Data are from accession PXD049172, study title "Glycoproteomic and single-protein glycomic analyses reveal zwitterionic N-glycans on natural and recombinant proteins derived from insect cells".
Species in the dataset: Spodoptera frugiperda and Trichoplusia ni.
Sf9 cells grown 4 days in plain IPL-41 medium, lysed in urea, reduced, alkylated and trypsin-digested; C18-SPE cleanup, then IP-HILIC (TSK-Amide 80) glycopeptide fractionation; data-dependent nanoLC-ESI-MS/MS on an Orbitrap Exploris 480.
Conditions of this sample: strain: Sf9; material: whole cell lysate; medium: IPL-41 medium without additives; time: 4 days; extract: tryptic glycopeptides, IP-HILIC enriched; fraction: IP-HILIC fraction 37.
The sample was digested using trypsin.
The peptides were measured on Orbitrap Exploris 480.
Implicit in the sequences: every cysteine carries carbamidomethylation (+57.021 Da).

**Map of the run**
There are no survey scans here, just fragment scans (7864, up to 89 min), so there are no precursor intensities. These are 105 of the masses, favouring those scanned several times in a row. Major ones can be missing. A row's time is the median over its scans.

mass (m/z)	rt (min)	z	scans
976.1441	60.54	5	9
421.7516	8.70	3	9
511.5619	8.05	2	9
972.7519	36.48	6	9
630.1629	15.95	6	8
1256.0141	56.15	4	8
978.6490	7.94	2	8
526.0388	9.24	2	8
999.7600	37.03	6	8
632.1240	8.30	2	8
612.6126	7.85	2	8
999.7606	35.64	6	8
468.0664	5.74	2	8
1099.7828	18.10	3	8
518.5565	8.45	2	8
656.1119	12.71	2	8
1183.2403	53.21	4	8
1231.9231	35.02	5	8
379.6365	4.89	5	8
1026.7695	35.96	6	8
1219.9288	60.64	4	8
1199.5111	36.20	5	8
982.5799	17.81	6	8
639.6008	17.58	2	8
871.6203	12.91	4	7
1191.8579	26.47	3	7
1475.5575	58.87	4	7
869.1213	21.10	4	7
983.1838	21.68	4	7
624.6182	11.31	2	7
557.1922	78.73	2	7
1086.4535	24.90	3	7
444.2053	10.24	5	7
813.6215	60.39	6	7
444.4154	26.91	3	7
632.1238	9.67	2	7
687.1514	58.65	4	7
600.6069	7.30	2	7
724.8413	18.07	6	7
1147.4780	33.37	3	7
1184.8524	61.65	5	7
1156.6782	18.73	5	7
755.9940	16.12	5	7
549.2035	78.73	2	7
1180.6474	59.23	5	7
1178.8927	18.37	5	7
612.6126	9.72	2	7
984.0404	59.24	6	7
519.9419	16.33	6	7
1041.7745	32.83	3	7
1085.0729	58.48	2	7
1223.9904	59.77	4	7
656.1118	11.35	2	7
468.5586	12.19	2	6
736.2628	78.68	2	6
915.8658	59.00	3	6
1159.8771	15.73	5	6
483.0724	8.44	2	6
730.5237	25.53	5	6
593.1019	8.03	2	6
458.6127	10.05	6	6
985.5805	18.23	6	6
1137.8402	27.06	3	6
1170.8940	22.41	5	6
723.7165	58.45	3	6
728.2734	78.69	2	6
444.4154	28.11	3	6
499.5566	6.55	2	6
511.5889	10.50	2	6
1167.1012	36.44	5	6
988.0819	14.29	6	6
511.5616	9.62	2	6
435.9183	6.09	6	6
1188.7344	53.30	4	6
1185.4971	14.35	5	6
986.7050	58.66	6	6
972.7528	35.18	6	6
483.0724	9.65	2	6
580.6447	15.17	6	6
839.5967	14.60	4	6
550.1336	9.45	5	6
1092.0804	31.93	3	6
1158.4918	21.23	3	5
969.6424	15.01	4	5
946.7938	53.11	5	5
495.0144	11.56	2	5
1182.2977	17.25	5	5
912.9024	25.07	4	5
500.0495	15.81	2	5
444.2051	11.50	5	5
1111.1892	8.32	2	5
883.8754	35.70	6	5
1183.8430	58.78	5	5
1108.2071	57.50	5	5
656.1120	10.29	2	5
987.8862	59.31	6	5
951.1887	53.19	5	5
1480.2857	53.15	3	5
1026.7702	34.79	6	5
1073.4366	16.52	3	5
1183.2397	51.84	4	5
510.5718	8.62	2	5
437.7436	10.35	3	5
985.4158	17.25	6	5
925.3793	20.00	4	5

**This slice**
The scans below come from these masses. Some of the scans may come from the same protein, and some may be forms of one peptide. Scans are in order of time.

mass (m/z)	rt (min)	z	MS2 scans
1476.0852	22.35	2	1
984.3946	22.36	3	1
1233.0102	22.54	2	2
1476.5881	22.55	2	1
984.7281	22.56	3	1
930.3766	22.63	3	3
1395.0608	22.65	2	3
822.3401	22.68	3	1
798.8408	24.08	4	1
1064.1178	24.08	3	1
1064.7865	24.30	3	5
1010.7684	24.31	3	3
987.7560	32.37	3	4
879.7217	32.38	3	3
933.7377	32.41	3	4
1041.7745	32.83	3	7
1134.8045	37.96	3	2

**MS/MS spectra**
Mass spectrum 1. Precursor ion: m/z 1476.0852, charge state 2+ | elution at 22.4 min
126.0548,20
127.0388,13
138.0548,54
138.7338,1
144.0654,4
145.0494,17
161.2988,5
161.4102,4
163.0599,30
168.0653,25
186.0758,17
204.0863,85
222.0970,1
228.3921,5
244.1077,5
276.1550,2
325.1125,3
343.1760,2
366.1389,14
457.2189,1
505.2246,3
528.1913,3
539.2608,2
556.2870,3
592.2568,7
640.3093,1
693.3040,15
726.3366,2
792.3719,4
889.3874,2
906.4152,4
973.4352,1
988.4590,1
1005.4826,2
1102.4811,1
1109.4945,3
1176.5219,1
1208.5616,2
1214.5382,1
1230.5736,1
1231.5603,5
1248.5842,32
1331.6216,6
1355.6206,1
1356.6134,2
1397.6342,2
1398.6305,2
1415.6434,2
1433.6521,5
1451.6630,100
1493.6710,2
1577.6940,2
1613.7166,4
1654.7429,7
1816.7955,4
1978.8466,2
Ion assignments: 138.0548 HexNAc fragment, 144.0654 HexNAc fragment, 168.0653 HexNAc-2H2O, 186.0758 HexNAc-H2O, 204.0863 HexNAc, 244.1077 b2, 276.1550 y2, 343.1760 b3, 366.1389 HexHexNAc, 457.2189 b4, 505.2246 y4, 528.1913 Hex2HexNAc, 539.2608 b5-17, 556.2870 b5, 592.2568 y5, 640.3093 b6-17, 693.3040 y6, 726.3366 Y1^2+, 792.3719 y7, 889.3874 y8-17, 906.4152 y8, 973.4352 b9, 988.4590 y9-17, 1005.4826 y9, 1102.4811 b10, 1248.5842 Y0, 1451.6630 Y1, 1654.7429 Y2, 1816.7955 Y3, 1978.8466 Y4
Call: GWVN[Glycan:HexNAc2Hex8]VTSNDEK
Certainty: fairly high, 90%
Alternative assignments: n/a

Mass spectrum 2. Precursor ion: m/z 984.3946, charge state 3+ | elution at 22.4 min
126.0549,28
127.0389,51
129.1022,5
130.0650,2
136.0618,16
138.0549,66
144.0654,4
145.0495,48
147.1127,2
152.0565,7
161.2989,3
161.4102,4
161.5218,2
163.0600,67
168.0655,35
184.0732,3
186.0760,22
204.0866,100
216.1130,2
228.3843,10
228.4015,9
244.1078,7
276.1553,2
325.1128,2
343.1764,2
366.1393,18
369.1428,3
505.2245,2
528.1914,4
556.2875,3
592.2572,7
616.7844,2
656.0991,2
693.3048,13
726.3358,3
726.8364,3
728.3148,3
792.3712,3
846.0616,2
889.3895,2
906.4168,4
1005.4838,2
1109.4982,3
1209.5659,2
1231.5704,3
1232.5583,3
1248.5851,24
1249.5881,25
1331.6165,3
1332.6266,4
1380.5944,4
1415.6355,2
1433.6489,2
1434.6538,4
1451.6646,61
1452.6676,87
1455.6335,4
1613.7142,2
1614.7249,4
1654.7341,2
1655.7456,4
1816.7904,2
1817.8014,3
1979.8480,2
Ion assignments: 129.1022 y1-18, 138.0549 HexNAc fragment, 144.0654 HexNAc fragment, 147.1127 y1, 168.0655 HexNAc-2H2O, 186.0760 HexNAc-H2O, 204.0866 HexNAc, 216.1130 a2, 244.1078 b2, 276.1553 y2, 343.1764 b3, 366.1393 HexHexNAc, 505.2245 y4, 528.1914 Hex2HexNAc, 556.2875 b5, 592.2572 y5, 693.3048 y6, 726.3358 Y1^2+, 726.8364 Y1^2+ M+1, 792.3712 y7, 889.3895 y8-17, 906.4168 y8, 1005.4838 y9, 1248.5851 Y0, 1249.5881 Y0 M+1, 1451.6646 Y1, 1452.6676 Y1 M+1, 1654.7341 Y2, 1655.7456 Y2 M+1, 1816.7904 Y3, 1817.8014 Y3 M+1
Call: GWVN[Glycan:HexNAc2Hex8]VTSNDEK
Certainty: fairly high, 90%
Alternative assignments: n/a

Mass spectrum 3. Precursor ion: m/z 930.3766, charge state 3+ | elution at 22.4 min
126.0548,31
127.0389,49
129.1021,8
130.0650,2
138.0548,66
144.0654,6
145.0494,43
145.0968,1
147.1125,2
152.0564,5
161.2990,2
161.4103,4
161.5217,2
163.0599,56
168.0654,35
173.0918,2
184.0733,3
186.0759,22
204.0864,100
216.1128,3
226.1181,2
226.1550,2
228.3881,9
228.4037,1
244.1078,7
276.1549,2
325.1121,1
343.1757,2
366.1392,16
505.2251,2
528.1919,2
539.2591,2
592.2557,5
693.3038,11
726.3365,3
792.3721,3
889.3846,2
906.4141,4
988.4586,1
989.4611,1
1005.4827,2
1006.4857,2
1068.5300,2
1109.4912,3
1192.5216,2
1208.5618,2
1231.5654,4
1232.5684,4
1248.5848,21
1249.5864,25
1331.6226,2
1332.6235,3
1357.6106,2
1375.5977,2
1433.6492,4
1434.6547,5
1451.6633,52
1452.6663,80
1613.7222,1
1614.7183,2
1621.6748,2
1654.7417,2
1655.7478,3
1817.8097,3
Ion assignments: 129.1021 y1-18, 138.0548 HexNAc fragment, 144.0654 HexNAc fragment, 147.1125 y1, 168.0654 HexNAc-2H2O, 186.0759 HexNAc-H2O, 204.0864 HexNAc, 216.1128 a2, 244.1078 b2, 276.1549 y2, 343.1757 b3, 366.1392 HexHexNAc, 505.2251 y4, 528.1919 Hex2HexNAc, 539.2591 b5-17, 592.2557 y5, 693.3038 y6, 726.3365 Y1^2+, 792.3721 y7, 889.3846 y8-17, 906.4141 y8, 988.4586 y9-17, 989.4611 y9-17 M+1, 1005.4827 y9, 1006.4857 y9 M+1, 1248.5848 Y0, 1249.5864 Y0 M+1, 1451.6633 Y1, 1452.6663 Y1 M+1, 1654.7417 Y2, 1655.7478 Y2 M+1
Call: GWVN[Glycan:HexNAc2Hex7]VTSNDEK
Certainty: fairly high, 90%
Alternative assignments: n/a

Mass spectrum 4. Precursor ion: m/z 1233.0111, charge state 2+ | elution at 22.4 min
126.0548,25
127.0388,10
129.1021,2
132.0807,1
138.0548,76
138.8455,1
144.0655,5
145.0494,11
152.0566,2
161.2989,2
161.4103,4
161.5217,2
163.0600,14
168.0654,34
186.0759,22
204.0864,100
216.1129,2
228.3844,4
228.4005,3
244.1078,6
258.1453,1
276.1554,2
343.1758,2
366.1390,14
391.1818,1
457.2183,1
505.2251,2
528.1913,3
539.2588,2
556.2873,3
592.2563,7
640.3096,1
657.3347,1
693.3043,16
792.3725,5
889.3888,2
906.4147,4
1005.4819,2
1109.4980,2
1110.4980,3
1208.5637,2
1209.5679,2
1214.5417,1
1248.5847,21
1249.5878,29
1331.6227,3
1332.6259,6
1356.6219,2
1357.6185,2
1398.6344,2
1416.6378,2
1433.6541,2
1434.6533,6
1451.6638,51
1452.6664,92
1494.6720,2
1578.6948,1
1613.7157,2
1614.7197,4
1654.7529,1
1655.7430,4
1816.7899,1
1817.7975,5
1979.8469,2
Ion assignments: 129.1021 y1-18, 138.0548 HexNAc fragment, 144.0655 HexNAc fragment, 168.0654 HexNAc-2H2O, 186.0759 HexNAc-H2O, 204.0864 HexNAc, 216.1129 a2, 244.1078 b2, 258.1453 y2-18, 276.1554 y2, 343.1758 b3, 366.1390 HexHexNAc, 391.1818 y3, 457.2183 b4, 505.2251 y4, 528.1913 Hex2HexNAc, 539.2588 b5-17, 556.2873 b5, 592.2563 y5, 640.3096 b6-17, 657.3347 b6, 693.3043 y6, 792.3725 y7, 889.3888 y8-17, 906.4147 y8, 1005.4819 y9, 1248.5847 Y0, 1249.5878 Y0 M+1, 1451.6638 Y1, 1654.7529 Y2, 1816.7899 Y3
Call: GWVN[Glycan:HexNAc2Hex5]VTSNDEK
Certainty: fairly high, 90%
Alternative assignments: n/a

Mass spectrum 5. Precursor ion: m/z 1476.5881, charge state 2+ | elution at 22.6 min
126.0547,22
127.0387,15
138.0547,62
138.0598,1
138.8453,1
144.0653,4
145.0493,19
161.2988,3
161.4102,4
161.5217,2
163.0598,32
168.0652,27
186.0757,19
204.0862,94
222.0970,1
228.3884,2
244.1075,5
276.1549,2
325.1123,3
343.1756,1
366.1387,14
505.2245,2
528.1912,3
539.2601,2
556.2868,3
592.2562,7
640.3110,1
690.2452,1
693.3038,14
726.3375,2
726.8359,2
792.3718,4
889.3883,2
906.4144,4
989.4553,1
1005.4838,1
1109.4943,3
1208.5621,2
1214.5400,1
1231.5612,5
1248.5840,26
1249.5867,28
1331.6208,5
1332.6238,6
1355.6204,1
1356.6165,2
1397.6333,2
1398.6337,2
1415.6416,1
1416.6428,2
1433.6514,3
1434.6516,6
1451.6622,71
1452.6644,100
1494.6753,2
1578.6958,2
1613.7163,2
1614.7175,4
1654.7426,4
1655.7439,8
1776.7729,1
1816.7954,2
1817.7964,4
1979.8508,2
Ion assignments: 138.0547 HexNAc fragment, 144.0653 HexNAc fragment, 168.0652 HexNAc-2H2O, 186.0757 HexNAc-H2O, 204.0862 HexNAc, 244.1075 b2, 276.1549 y2, 343.1756 b3, 366.1387 HexHexNAc, 505.2245 y4, 528.1912 Hex2HexNAc, 539.2601 b5-17, 556.2868 b5, 592.2562 y5, 640.3110 b6-17, 693.3038 y6, 726.3375 Y1^2+, 726.8359 Y1^2+ M+1, 792.3718 y7, 889.3883 y8-17, 906.4144 y8, 1005.4838 y9, 1248.5840 Y0, 1249.5867 Y0 M+1, 1451.6622 Y1, 1452.6644 Y1 M+1, 1654.7426 Y2, 1655.7439 Y2 M+1, 1816.7954 Y3, 1817.7964 Y3 M+1
Call: GWVN[Glycan:HexNAc2Hex8]VTSNDEK with an M+1 precursor
Certainty: fairly high, 90%
Alternative assignments: n/a

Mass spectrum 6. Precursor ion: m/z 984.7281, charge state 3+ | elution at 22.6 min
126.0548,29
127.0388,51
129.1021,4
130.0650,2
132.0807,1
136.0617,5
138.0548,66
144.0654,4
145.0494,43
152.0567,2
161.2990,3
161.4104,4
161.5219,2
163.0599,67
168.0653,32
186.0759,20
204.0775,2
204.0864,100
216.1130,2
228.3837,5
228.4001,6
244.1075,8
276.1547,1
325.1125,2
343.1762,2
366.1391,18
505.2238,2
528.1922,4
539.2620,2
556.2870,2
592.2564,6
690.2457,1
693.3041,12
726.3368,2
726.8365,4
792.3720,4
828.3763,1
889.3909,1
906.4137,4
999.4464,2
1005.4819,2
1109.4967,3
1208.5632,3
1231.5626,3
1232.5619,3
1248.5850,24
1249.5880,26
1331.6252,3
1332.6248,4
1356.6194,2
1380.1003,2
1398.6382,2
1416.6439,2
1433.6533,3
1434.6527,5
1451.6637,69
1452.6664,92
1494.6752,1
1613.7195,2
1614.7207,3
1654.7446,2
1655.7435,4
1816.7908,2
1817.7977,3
Ion assignments: 129.1021 y1-18, 138.0548 HexNAc fragment, 144.0654 HexNAc fragment, 168.0653 HexNAc-2H2O, 186.0759 HexNAc-H2O, 204.0864 HexNAc, 216.1130 a2, 244.1075 b2, 276.1547 y2, 343.1762 b3, 366.1391 HexHexNAc, 505.2238 y4, 528.1922 Hex2HexNAc, 539.2620 b5-17, 556.2870 b5, 592.2564 y5, 693.3041 y6, 726.3368 Y1^2+, 726.8365 Y1^2+ M+1, 792.3720 y7, 889.3909 y8-17, 906.4137 y8, 1005.4819 y9, 1248.5850 Y0, 1249.5880 Y0 M+1, 1451.6637 Y1, 1452.6664 Y1 M+1, 1654.7446 Y2, 1655.7435 Y2 M+1, 1816.7908 Y3, 1817.7977 Y3 M+1
Call: GWVN[Glycan:HexNAc2Hex8]VTSNDEK with an M+1 precursor
Certainty: fairly high, 90%
Alternative assignments: n/a

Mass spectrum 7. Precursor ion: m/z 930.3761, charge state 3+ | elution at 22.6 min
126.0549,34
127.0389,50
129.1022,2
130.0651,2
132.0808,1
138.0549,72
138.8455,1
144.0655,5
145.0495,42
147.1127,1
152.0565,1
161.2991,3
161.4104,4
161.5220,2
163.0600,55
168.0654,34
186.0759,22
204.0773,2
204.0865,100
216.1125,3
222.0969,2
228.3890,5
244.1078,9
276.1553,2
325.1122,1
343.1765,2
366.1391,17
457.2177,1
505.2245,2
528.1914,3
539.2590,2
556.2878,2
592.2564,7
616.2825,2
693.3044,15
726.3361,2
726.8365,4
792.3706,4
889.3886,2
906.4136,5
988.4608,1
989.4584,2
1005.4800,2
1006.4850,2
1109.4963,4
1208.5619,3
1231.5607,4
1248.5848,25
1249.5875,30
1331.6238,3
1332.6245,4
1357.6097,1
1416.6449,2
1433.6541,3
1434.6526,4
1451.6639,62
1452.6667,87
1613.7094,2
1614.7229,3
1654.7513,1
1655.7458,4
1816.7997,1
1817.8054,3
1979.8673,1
Ion assignments: 129.1022 y1-18, 138.0549 HexNAc fragment, 144.0655 HexNAc fragment, 147.1127 y1, 168.0654 HexNAc-2H2O, 186.0759 HexNAc-H2O, 204.0865 HexNAc, 216.1125 a2, 244.1078 b2, 276.1553 y2, 343.1765 b3, 366.1391 HexHexNAc, 457.2177 b4, 505.2245 y4, 528.1914 Hex2HexNAc, 539.2590 b5-17, 556.2878 b5, 592.2564 y5, 693.3044 y6, 726.3361 Y1^2+, 726.8365 Y1^2+ M+1, 792.3706 y7, 889.3886 y8-17, 906.4136 y8, 988.4608 y9-17, 989.4584 y9-17 M+1, 1005.4800 y9, 1006.4850 y9 M+1, 1248.5848 Y0, 1249.5875 Y0 M+1, 1451.6639 Y1, 1452.6667 Y1 M+1, 1654.7513 Y2, 1816.7997 Y3
Call: GWVN[Glycan:HexNAc2Hex7]VTSNDEK
Certainty: fairly high, 90%
Alternative assignments: n/a

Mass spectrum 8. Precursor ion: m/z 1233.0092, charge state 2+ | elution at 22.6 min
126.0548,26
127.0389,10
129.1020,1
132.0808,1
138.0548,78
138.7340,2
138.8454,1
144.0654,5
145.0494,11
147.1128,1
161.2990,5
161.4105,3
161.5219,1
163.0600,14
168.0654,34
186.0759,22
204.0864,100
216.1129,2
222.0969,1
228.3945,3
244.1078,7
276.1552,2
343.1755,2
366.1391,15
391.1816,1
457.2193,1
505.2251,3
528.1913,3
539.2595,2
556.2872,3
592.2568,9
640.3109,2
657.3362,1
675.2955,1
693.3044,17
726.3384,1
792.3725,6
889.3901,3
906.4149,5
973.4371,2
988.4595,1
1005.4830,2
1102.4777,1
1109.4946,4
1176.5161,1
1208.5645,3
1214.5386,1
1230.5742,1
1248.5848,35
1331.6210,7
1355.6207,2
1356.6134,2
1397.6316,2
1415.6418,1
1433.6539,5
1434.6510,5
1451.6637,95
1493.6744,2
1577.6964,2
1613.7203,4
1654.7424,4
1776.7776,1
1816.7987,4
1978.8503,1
Ion assignments: 129.1020 y1-18, 138.0548 HexNAc fragment, 144.0654 HexNAc fragment, 147.1128 y1, 168.0654 HexNAc-2H2O, 186.0759 HexNAc-H2O, 204.0864 HexNAc, 216.1129 a2, 244.1078 b2, 276.1552 y2, 343.1755 b3, 366.1391 HexHexNAc, 391.1816 y3, 457.2193 b4, 505.2251 y4, 528.1913 Hex2HexNAc, 539.2595 b5-17, 556.2872 b5, 592.2568 y5, 640.3109 b6-17, 657.3362 b6, 675.2955 y6-18, 693.3044 y6, 726.3384 Y1^2+, 792.3725 y7, 889.3901 y8-17, 906.4149 y8, 973.4371 b9, 988.4595 y9-17, 1005.4830 y9, 1102.4777 b10, 1248.5848 Y0, 1451.6637 Y1, 1654.7424 Y2, 1816.7987 Y3, 1978.8503 Y4
Call: GWVN[Glycan:HexNAc2Hex5]VTSNDEK
Certainty: fairly high, 90%
Alternative assignments: n/a

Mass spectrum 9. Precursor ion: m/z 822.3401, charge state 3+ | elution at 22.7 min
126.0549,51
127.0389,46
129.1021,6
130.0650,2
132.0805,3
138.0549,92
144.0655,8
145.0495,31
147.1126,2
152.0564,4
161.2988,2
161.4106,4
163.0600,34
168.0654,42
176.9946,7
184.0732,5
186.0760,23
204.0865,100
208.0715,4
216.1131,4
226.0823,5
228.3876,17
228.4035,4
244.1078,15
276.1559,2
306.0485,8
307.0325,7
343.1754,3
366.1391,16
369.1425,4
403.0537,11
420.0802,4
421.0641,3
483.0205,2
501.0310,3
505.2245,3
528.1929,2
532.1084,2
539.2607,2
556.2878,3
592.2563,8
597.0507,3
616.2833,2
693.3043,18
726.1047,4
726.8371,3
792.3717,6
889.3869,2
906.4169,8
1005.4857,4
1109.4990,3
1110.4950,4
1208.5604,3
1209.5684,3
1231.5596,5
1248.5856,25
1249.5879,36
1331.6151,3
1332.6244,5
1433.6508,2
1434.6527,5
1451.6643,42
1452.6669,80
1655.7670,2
Ion assignments: 129.1021 y1-18, 138.0549 HexNAc fragment, 144.0655 HexNAc fragment, 147.1126 y1, 168.0654 HexNAc-2H2O, 186.0760 HexNAc-H2O, 204.0865 HexNAc, 216.1131 a2, 244.1078 b2, 276.1559 y2, 343.1754 b3, 366.1391 HexHexNAc, 505.2245 y4, 528.1929 Hex2HexNAc, 539.2607 b5-17, 556.2878 b5, 592.2563 y5, 693.3043 y6, 792.3717 y7, 889.3869 y8-17, 906.4169 y8, 1005.4857 y9, 1248.5856 Y0, 1249.5879 Y0 M+1, 1451.6643 Y1
Call: GWVN[Glycan:HexNAc2Hex5]VTSNDEK
Certainty: fairly high, 90%
Alternative assignments: n/a

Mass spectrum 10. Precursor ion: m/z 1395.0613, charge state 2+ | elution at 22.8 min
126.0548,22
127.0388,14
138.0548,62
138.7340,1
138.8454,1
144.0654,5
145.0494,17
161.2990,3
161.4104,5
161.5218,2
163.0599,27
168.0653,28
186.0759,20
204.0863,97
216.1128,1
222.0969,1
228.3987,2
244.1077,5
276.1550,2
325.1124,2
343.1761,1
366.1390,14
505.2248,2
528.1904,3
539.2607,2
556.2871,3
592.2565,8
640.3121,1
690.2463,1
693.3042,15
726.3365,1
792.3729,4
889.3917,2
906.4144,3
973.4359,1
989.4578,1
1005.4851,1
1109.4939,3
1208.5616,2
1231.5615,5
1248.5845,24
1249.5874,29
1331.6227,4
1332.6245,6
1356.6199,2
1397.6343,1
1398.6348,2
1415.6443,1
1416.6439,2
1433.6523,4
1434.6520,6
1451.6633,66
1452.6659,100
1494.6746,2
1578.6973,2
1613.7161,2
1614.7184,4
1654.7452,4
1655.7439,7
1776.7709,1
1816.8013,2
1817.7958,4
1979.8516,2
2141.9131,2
Ion assignments: 138.0548 HexNAc fragment, 144.0654 HexNAc fragment, 168.0653 HexNAc-2H2O, 186.0759 HexNAc-H2O, 204.0863 HexNAc, 216.1128 a2, 244.1077 b2, 276.1550 y2, 343.1761 b3, 366.1390 HexHexNAc, 505.2248 y4, 528.1904 Hex2HexNAc, 539.2607 b5-17, 556.2871 b5, 592.2565 y5, 640.3121 b6-17, 693.3042 y6, 726.3365 Y1^2+, 792.3729 y7, 889.3917 y8-17, 906.4144 y8, 973.4359 b9, 1005.4851 y9, 1248.5845 Y0, 1249.5874 Y0 M+1, 1451.6633 Y1, 1452.6659 Y1 M+1, 1654.7452 Y2, 1655.7439 Y2 M+1, 1816.8013 Y3
Call: GWVN[Glycan:HexNAc2Hex7]VTSNDEK
Certainty: fairly high, 90%
Alternative assignments: n/a

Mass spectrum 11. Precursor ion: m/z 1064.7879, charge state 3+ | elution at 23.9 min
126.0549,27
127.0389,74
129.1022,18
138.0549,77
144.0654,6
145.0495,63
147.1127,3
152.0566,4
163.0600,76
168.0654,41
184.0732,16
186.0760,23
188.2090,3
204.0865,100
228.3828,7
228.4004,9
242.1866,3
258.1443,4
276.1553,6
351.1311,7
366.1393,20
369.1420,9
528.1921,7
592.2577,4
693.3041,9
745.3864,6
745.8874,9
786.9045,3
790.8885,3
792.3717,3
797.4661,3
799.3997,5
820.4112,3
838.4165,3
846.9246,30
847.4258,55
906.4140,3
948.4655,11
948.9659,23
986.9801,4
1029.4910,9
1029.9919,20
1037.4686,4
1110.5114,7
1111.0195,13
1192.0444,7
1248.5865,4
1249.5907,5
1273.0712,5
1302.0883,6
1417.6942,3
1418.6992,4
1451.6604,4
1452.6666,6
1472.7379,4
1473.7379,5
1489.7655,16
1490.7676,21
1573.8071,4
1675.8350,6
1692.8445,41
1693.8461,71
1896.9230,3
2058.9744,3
Ion assignments: 129.1022 y1-18, 138.0549 HexNAc fragment, 144.0654 HexNAc fragment, 147.1127 y1, 168.0654 HexNAc-2H2O, 186.0760 HexNAc-H2O, 204.0865 HexNAc, 242.1866 b2, 258.1443 y2-18, 276.1553 y2, 366.1393 HexHexNAc, 528.1921 Hex2HexNAc, 592.2577 y5, 693.3041 y6, 745.3864 Y0^2+, 745.8874 Y0^2+ M+1, 792.3717 y7, 797.4661 b7, 846.9246 Y1^2+, 847.4258 Y1^2+ M+1, 906.4140 y8, 948.4655 Y2^2+, 948.9659 Y2^2+ M+1, 1029.4910 Y3^2+, 1029.9919 Y3^2+ M+1, 1110.5114 Y4^2+, 1111.0195 Y4^2+ M+1, 1248.5865 y11, 1249.5907 y11 M+1, 1489.7655 Y0, 1490.7676 Y0 M+1, 1692.8445 Y1, 1693.8461 Y1 M+1
Call: IKGWVN[Glycan:HexNAc2Hex8]VTSNDEK
Certainty: fairly high, 90%
Alternative assignments: n/a

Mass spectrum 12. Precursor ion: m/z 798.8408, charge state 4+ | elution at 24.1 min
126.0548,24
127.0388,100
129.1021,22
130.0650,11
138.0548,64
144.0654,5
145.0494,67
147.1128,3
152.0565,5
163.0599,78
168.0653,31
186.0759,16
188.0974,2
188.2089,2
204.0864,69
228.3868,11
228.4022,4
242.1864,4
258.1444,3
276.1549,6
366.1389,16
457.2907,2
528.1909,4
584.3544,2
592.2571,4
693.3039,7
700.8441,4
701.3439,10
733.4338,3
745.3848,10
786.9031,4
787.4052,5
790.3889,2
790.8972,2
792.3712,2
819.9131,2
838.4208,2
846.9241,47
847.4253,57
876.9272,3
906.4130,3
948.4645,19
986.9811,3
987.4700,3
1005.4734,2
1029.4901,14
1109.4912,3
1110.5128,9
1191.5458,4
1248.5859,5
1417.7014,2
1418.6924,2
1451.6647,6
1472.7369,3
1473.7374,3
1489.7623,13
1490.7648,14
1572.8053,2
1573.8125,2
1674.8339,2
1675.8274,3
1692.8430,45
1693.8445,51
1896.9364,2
Ion assignments: 129.1021 y1-18, 138.0548 HexNAc fragment, 144.0654 HexNAc fragment, 147.1128 y1, 168.0653 HexNAc-2H2O, 186.0759 HexNAc-H2O, 204.0864 HexNAc, 242.1864 b2, 258.1444 y2-18, 276.1549 y2, 366.1389 HexHexNAc, 528.1909 Hex2HexNAc, 584.3544 b5, 592.2571 y5, 693.3039 y6, 745.3848 Y0^2+, 792.3712 y7, 846.9241 Y1^2+, 847.4253 Y1^2+ M+1, 906.4130 y8, 948.4645 Y2^2+, 987.4700 y9-18, 1005.4734 y9, 1029.4901 Y3^2+, 1110.5128 Y4^2+, 1248.5859 y11, 1489.7623 Y0, 1490.7648 Y0 M+1, 1692.8430 Y1, 1693.8445 Y1 M+1
Call: IKGWVN[Glycan:HexNAc2Hex8]VTSNDEK
Certainty: fairly high, 90%
Alternative assignments: n/a

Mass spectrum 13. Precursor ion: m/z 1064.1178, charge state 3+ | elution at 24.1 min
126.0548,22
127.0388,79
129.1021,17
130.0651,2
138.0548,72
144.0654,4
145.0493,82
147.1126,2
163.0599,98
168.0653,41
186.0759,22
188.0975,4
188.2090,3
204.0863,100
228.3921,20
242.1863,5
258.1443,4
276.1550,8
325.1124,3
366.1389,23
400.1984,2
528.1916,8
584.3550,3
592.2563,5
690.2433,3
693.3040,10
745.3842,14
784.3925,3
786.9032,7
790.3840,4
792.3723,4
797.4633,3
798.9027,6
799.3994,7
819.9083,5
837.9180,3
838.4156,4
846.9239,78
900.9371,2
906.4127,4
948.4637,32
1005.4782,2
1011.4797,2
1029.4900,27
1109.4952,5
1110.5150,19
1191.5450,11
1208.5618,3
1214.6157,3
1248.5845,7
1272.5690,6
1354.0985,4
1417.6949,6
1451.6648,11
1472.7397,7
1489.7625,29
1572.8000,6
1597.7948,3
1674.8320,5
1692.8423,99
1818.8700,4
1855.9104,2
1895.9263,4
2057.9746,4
Ion assignments: 129.1021 y1-18, 138.0548 HexNAc fragment, 144.0654 HexNAc fragment, 147.1126 y1, 168.0653 HexNAc-2H2O, 186.0759 HexNAc-H2O, 204.0863 HexNAc, 258.1443 y2-18, 276.1550 y2, 366.1389 HexHexNAc, 400.1984 internal WVN, 528.1916 Hex2HexNAc, 592.2563 y5, 693.3040 y6, 792.3723 y7, 906.4127 y8, 1005.4782 y9, 1248.5845 Y0, 1451.6648 Y1
Call: GWVNVTSNDEK plus an N-glycan near 1940 Da; its composition is open, taking the precursor as the M+2 isotope peak
Certainty: fairly high, 90%
Alternative assignments: n/a

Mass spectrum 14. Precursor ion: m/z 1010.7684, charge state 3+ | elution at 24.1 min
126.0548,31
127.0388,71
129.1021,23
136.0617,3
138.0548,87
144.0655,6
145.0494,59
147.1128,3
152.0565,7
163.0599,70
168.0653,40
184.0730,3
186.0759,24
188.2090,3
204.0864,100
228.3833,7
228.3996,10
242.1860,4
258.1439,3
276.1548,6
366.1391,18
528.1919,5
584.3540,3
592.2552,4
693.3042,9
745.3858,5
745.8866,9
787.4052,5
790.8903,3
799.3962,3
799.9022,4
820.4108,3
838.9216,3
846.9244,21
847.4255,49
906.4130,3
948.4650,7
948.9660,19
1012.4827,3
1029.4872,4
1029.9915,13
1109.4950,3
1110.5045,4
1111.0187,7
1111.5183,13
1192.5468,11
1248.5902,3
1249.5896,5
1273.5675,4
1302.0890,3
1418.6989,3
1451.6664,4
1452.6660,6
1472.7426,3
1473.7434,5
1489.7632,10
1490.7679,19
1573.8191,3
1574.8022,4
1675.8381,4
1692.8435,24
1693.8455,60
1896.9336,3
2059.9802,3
Ion assignments: 129.1021 y1-18, 138.0548 HexNAc fragment, 144.0655 HexNAc fragment, 147.1128 y1, 168.0653 HexNAc-2H2O, 186.0759 HexNAc-H2O, 204.0864 HexNAc, 242.1860 b2, 258.1439 y2-18, 276.1548 y2, 366.1391 HexHexNAc, 528.1919 Hex2HexNAc, 584.3540 b5, 592.2552 y5, 693.3042 y6, 745.3858 Y0^2+, 846.9244 Y1^2+, 906.4130 y8, 948.4650 Y2^2+, 1029.4872 Y3^2+, 1248.5902 y11, 1489.7632 Y0, 1692.8435 Y1
Call: IKGWVN[Glycan:HexNAc2Hex7]VTSNDEK
Certainty: fairly high, 90%
Alternative assignments: n/a

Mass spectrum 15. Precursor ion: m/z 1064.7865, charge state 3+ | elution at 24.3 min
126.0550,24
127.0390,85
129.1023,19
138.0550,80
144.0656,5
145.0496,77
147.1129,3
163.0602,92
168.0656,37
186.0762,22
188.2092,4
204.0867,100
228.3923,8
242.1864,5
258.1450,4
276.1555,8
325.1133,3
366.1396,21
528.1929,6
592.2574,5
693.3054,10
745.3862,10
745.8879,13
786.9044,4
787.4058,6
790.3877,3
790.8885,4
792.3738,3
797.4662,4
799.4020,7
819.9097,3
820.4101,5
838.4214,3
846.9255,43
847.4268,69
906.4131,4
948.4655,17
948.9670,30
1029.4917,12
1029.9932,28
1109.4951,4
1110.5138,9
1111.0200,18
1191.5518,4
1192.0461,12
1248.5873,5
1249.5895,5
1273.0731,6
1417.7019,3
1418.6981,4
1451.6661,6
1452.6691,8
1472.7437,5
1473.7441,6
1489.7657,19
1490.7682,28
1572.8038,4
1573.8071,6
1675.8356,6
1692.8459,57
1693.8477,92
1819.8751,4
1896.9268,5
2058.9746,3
Ion assignments: 129.1023 y1-18, 138.0550 HexNAc fragment, 144.0656 HexNAc fragment, 147.1129 y1, 168.0656 HexNAc-2H2O, 186.0762 HexNAc-H2O, 204.0867 HexNAc, 242.1864 b2, 258.1450 y2-18, 276.1555 y2, 366.1396 HexHexNAc, 528.1929 Hex2HexNAc, 592.2574 y5, 693.3054 y6, 745.3862 Y0^2+, 745.8879 Y0^2+ M+1, 792.3738 y7, 797.4662 b7, 846.9255 Y1^2+, 847.4268 Y1^2+ M+1, 906.4131 y8, 948.4655 Y2^2+, 948.9670 Y2^2+ M+1, 1029.4917 Y3^2+, 1029.9932 Y3^2+ M+1, 1110.5138 Y4^2+, 1111.0200 Y4^2+ M+1, 1248.5873 y11, 1249.5895 y11 M+1, 1489.7657 Y0, 1490.7682 Y0 M+1, 1692.8459 Y1, 1693.8477 Y1 M+1
Call: IKGWVN[Glycan:HexNAc2Hex8]VTSNDEK
Certainty: fairly high, 90%
Alternative assignments: n/a

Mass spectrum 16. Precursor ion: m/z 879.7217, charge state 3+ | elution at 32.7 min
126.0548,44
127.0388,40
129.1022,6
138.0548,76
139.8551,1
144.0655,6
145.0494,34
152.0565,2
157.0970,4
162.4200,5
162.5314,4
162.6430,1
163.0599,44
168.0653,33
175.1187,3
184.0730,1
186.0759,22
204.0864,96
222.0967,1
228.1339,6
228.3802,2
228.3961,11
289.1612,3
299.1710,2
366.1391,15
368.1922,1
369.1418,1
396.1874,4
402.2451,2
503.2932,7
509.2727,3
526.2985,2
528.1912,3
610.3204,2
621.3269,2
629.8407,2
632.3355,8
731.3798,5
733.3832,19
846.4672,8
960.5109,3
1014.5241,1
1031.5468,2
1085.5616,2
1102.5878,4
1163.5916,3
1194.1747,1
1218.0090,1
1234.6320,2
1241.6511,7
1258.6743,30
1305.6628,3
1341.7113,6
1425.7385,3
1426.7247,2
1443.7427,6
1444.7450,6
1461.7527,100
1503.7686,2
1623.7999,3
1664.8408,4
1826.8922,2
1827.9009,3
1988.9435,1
Ion assignments: 129.1022 a2, 138.0548 HexNAc fragment, 144.0655 HexNAc fragment, 157.0970 b2, 168.0653 HexNAc-2H2O, 175.1187 y1, 186.0759 HexNAc-H2O, 204.0864 HexNAc, 228.1339 b3, 289.1612 y2, 299.1710 b4, 366.1391 HexHexNAc, 396.1874 b5-17, 402.2451 y3, 503.2932 y4, 509.2727 b6-17, 526.2985 b6, 528.1912 Hex2HexNAc, 610.3204 b7-17, 629.8407 Y0^2+, 632.3355 y5, 731.3798 Y1^2+, 733.3832 y6, 846.4672 y7, 960.5109 y8, 1014.5241 y9-17, 1031.5468 y9, 1085.5616 y10-17, 1102.5878 y10, 1258.6743 Y0, 1461.7527 Y1, 1664.8408 Y2, 1826.8922 Y3, 1827.9009 Y3 M+1, 1988.9435 Y4
Call: GVAAN[Glycan:HexNAc2Hex6]LTETLNR
Certainty: fairly high, 90%
Alternative assignments: n/a

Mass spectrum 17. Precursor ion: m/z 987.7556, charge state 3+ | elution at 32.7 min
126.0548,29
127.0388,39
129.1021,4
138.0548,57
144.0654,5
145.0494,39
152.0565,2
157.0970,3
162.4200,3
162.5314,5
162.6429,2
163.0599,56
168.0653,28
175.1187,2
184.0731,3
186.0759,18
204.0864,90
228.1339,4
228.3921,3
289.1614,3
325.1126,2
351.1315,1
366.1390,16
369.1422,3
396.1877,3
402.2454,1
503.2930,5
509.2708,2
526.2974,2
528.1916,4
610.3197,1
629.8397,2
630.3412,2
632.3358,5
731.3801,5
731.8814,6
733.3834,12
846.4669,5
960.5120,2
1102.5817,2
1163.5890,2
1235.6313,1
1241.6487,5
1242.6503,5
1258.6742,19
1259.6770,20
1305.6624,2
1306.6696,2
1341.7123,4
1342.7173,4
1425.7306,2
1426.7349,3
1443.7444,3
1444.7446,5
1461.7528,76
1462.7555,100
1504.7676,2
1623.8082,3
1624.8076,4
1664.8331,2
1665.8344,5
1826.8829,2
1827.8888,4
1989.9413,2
Ion assignments: 129.1021 a2, 138.0548 HexNAc fragment, 144.0654 HexNAc fragment, 157.0970 b2, 168.0653 HexNAc-2H2O, 175.1187 y1, 186.0759 HexNAc-H2O, 204.0864 HexNAc, 228.1339 b3, 289.1614 y2, 366.1390 HexHexNAc, 396.1877 b5-17, 402.2454 y3, 503.2930 y4, 509.2708 b6-17, 526.2974 b6, 528.1916 Hex2HexNAc, 610.3197 b7-17, 629.8397 Y0^2+, 630.3412 Y0^2+ M+1, 632.3358 y5, 731.3801 Y1^2+, 731.8814 Y1^2+ M+1, 733.3834 y6, 846.4669 y7, 960.5120 y8, 1102.5817 y10, 1258.6742 Y0, 1259.6770 Y0 M+1, 1461.7528 Y1, 1462.7555 Y1 M+1, 1664.8331 Y2, 1826.8829 Y3, 1827.8888 Y3 M+1
Call: GVAAN[Glycan:HexNAc2Hex8]LTETLNR
Certainty: fairly high, 90%
Alternative assignments: n/a

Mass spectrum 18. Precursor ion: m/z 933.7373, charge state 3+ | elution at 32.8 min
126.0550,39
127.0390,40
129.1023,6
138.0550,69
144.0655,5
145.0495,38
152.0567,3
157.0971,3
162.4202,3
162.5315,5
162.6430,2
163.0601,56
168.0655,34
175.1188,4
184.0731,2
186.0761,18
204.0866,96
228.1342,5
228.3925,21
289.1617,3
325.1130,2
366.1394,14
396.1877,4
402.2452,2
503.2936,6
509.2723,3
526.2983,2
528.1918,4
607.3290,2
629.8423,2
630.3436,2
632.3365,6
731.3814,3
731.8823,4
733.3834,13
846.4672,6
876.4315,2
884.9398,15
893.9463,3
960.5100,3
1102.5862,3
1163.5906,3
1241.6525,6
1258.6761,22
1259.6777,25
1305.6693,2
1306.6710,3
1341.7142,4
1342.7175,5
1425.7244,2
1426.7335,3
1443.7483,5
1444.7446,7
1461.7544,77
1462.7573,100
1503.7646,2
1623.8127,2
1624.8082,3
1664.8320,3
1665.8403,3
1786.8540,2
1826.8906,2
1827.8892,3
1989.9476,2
Ion assignments: 129.1023 a2, 138.0550 HexNAc fragment, 144.0655 HexNAc fragment, 157.0971 b2, 168.0655 HexNAc-2H2O, 175.1188 y1, 186.0761 HexNAc-H2O, 204.0866 HexNAc, 228.1342 b3, 289.1617 y2, 366.1394 HexHexNAc, 396.1877 b5-17, 402.2452 y3, 503.2936 y4, 509.2723 b6-17, 526.2983 b6, 528.1918 Hex2HexNAc, 629.8423 Y0^2+, 630.3436 Y0^2+ M+1, 632.3365 y5, 731.3814 Y1^2+, 731.8823 Y1^2+ M+1, 733.3834 y6, 846.4672 y7, 960.5100 y8, 1102.5862 y10, 1258.6761 Y0, 1259.6777 Y0 M+1, 1461.7544 Y1, 1462.7573 Y1 M+1, 1664.8320 Y2, 1665.8403 Y2 M+1, 1826.8906 Y3, 1827.8892 Y3 M+1
Call: GVAAN[Glycan:HexNAc2Hex7]LTETLNR
Certainty: fairly high, 90%
Alternative assignments: n/a

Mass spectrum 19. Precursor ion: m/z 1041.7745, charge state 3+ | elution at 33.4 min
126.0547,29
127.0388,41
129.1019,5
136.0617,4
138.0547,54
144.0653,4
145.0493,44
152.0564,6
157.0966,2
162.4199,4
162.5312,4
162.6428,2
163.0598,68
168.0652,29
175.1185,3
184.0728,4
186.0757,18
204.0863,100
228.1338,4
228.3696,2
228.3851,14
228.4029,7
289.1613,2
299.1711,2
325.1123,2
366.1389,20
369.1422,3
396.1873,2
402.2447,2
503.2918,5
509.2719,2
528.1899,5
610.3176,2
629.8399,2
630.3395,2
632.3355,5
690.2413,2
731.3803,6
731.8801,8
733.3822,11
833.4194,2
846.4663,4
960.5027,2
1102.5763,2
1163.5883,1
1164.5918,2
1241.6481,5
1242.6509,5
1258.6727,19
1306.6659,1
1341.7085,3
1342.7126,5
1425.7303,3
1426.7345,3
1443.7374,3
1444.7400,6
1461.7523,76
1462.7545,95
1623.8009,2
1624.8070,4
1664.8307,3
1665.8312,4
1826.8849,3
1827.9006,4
Ion assignments: 129.1019 a2, 138.0547 HexNAc fragment, 144.0653 HexNAc fragment, 157.0966 b2, 168.0652 HexNAc-2H2O, 175.1185 y1, 186.0757 HexNAc-H2O, 204.0863 HexNAc, 228.1338 b3, 289.1613 y2, 299.1711 b4, 366.1389 HexHexNAc, 396.1873 b5-17, 402.2447 y3, 503.2918 y4, 509.2719 b6-17, 528.1899 Hex2HexNAc, 610.3176 b7-17, 629.8399 Y0^2+, 630.3395 Y0^2+ M+1, 632.3355 y5, 731.3803 Y1^2+, 731.8801 Y1^2+ M+1, 733.3822 y6, 846.4663 y7, 960.5027 y8, 1102.5763 y10, 1258.6727 Y0, 1461.7523 Y1, 1462.7545 Y1 M+1, 1664.8307 Y2, 1665.8312 Y2 M+1, 1826.8849 Y3, 1827.9006 Y3 M+1
Call: GVAAN[Glycan:HexNAc2Hex9]LTETLNR
Certainty: fairly high, 90%
Alternative assignments: n/a

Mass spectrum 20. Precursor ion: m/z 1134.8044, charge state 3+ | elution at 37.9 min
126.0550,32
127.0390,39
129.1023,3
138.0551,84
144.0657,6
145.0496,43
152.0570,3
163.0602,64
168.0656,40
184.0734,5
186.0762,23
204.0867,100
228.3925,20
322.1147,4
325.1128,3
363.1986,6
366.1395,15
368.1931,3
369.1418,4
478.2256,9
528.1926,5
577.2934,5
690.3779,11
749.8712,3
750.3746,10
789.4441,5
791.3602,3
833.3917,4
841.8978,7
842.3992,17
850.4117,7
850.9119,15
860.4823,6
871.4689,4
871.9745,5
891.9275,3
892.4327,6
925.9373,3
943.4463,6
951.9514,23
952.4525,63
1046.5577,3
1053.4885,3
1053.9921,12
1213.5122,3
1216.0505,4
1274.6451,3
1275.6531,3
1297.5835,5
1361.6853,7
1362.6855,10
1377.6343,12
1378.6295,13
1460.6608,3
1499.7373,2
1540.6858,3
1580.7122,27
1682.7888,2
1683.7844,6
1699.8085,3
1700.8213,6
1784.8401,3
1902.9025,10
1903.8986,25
Ion assignments: 138.0551 HexNAc fragment, 144.0657 HexNAc fragment, 168.0656 HexNAc-2H2O, 184.0734 b2-18, 186.0762 HexNAc-H2O, 204.0867 HexNAc, 322.1147 b3-17, 363.1986 y3, 366.1395 HexHexNAc, 478.2256 y4, 528.1926 Hex2HexNAc, 577.2934 y5, 690.3779 y6, 749.8712 y13^2+, 789.4441 y7, 850.4117 Y0^2+, 860.4823 y8, 951.9514 Y1^2+, 1046.5577 y9, 1053.4885 Y2^2+, 1274.6451 y11, 1275.6531 y11 M+1, 1361.6853 y12, 1362.6855 y12 M+1, 1699.8085 Y0, 1902.9025 Y1
Call: SN[Glycan:HexNAc2Hex8]HSNNWAVLVDTSR
Certainty: fairly high, 90%
Alternative assignments: n/a

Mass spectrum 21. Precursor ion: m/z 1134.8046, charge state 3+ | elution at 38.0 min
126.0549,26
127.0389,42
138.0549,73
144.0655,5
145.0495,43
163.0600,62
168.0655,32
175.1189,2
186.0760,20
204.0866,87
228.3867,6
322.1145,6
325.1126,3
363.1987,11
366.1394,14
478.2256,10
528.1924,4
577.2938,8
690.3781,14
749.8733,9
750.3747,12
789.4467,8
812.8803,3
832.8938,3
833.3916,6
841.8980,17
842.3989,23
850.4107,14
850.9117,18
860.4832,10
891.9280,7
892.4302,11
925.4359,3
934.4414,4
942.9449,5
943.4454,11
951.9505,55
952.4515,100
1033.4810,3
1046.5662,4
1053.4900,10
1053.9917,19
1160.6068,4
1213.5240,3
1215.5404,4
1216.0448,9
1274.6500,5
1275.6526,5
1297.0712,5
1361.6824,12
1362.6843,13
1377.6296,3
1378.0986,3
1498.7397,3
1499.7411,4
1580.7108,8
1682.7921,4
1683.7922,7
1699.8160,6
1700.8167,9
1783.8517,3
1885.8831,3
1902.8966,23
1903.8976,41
Ion assignments: 138.0549 HexNAc fragment, 144.0655 HexNAc fragment, 168.0655 HexNAc-2H2O, 175.1189 y1, 186.0760 HexNAc-H2O, 204.0866 HexNAc, 322.1145 b3-17, 363.1987 y3, 366.1394 HexHexNAc, 478.2256 y4, 528.1924 Hex2HexNAc, 577.2938 y5, 690.3781 y6, 749.8733 y13^2+, 750.3747 y13^2+ M+1, 789.4467 y7, 850.4107 Y0^2+, 850.9117 Y0^2+ M+1, 860.4832 y8, 951.9505 Y1^2+, 952.4515 Y1^2+ M+1, 1046.5662 y9, 1053.4900 Y2^2+, 1053.9917 Y2^2+ M+1, 1160.6068 y10, 1215.5404 Y4^2+, 1216.0448 Y4^2+ M+1, 1274.6500 y11, 1275.6526 y11 M+1, 1361.6824 y12, 1362.6843 y12 M+1, 1498.7397 y13, 1499.7411 y13 M+1, 1699.8160 Y0, 1700.8167 Y0 M+1, 1902.8966 Y1, 1903.8976 Y1 M+1
Call: SN[Glycan:HexNAc2Hex8]HSNNWAVLVDTSR
Certainty: fairly high, 90%
Alternative assignments: n/a

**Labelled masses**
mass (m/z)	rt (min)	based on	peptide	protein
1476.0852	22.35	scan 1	GWVN[Glycan:HexNAc2Hex8]VTSNDEK	SFRICE_002000 (A0A2H1W2A2)
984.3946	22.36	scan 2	GWVN[Glycan:HexNAc2Hex8]VTSNDEK	SFRICE_002000 (A0A2H1W2A2)
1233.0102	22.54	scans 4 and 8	GWVN[Glycan:HexNAc2Hex5]VTSNDEK	SFRICE_002000 (A0A2H1W2A2)
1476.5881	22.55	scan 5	GWVN[Glycan:HexNAc2Hex8]VTSNDEK with an M+1 precursor	SFRICE_002000 (A0A2H1W2A2)
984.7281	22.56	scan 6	GWVN[Glycan:HexNAc2Hex8]VTSNDEK with an M+1 precursor	SFRICE_002000 (A0A2H1W2A2)
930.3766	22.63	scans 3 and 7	GWVN[Glycan:HexNAc2Hex7]VTSNDEK	SFRICE_002000 (A0A2H1W2A2)
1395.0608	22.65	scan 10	GWVN[Glycan:HexNAc2Hex7]VTSNDEK	SFRICE_002000 (A0A2H1W2A2)
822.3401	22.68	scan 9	GWVN[Glycan:HexNAc2Hex5]VTSNDEK	SFRICE_002000 (A0A2H1W2A2)
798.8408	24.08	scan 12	IKGWVN[Glycan:HexNAc2Hex8]VTSNDEK	SFRICE_002000 (A0A2H1W2A2)
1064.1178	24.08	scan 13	GWVNVTSNDEK carrying about 1940 Da of N-glycan of unsettled composition, taking the precursor as the M+2 isotope peak	SFRICE_002000 (A0A2H1W2A2)
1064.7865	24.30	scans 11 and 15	IKGWVN[Glycan:HexNAc2Hex8]VTSNDEK	SFRICE_002000 (A0A2H1W2A2)
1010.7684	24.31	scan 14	IKGWVN[Glycan:HexNAc2Hex7]VTSNDEK	SFRICE_002000 (A0A2H1W2A2)
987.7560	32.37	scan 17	GVAAN[Glycan:HexNAc2Hex8]LTETLNR	NPC intracellular cholesterol transporter 1 isoform X1 (A0A9R0DMH8)
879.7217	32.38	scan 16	GVAAN[Glycan:HexNAc2Hex6]LTETLNR	NPC intracellular cholesterol transporter 1 isoform X1 (A0A9R0DMH8)
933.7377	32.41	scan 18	GVAAN[Glycan:HexNAc2Hex7]LTETLNR	NPC intracellular cholesterol transporter 1 isoform X1 (A0A9R0DMH8)
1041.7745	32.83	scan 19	GVAAN[Glycan:HexNAc2Hex9]LTETLNR	NPC intracellular cholesterol transporter 1 isoform X1 (A0A9R0DMH8)
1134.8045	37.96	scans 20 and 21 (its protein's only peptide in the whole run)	SN[Glycan:HexNAc2Hex8]HSNNWAVLVDTSR	GPI-anchor transamidase (A0A9R0EHR4) (rests on one peptide)

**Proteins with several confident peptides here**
- Scans 1, 2, 3, 4, 5, 6, 7, 8, 9, 10, 11, 12, 13, 14 and 15: 2 peptides of SFRICE_002000 (SFRICE_002000, A0A2H1W2A2). These scans cover residues 470-482 of its 579 residues.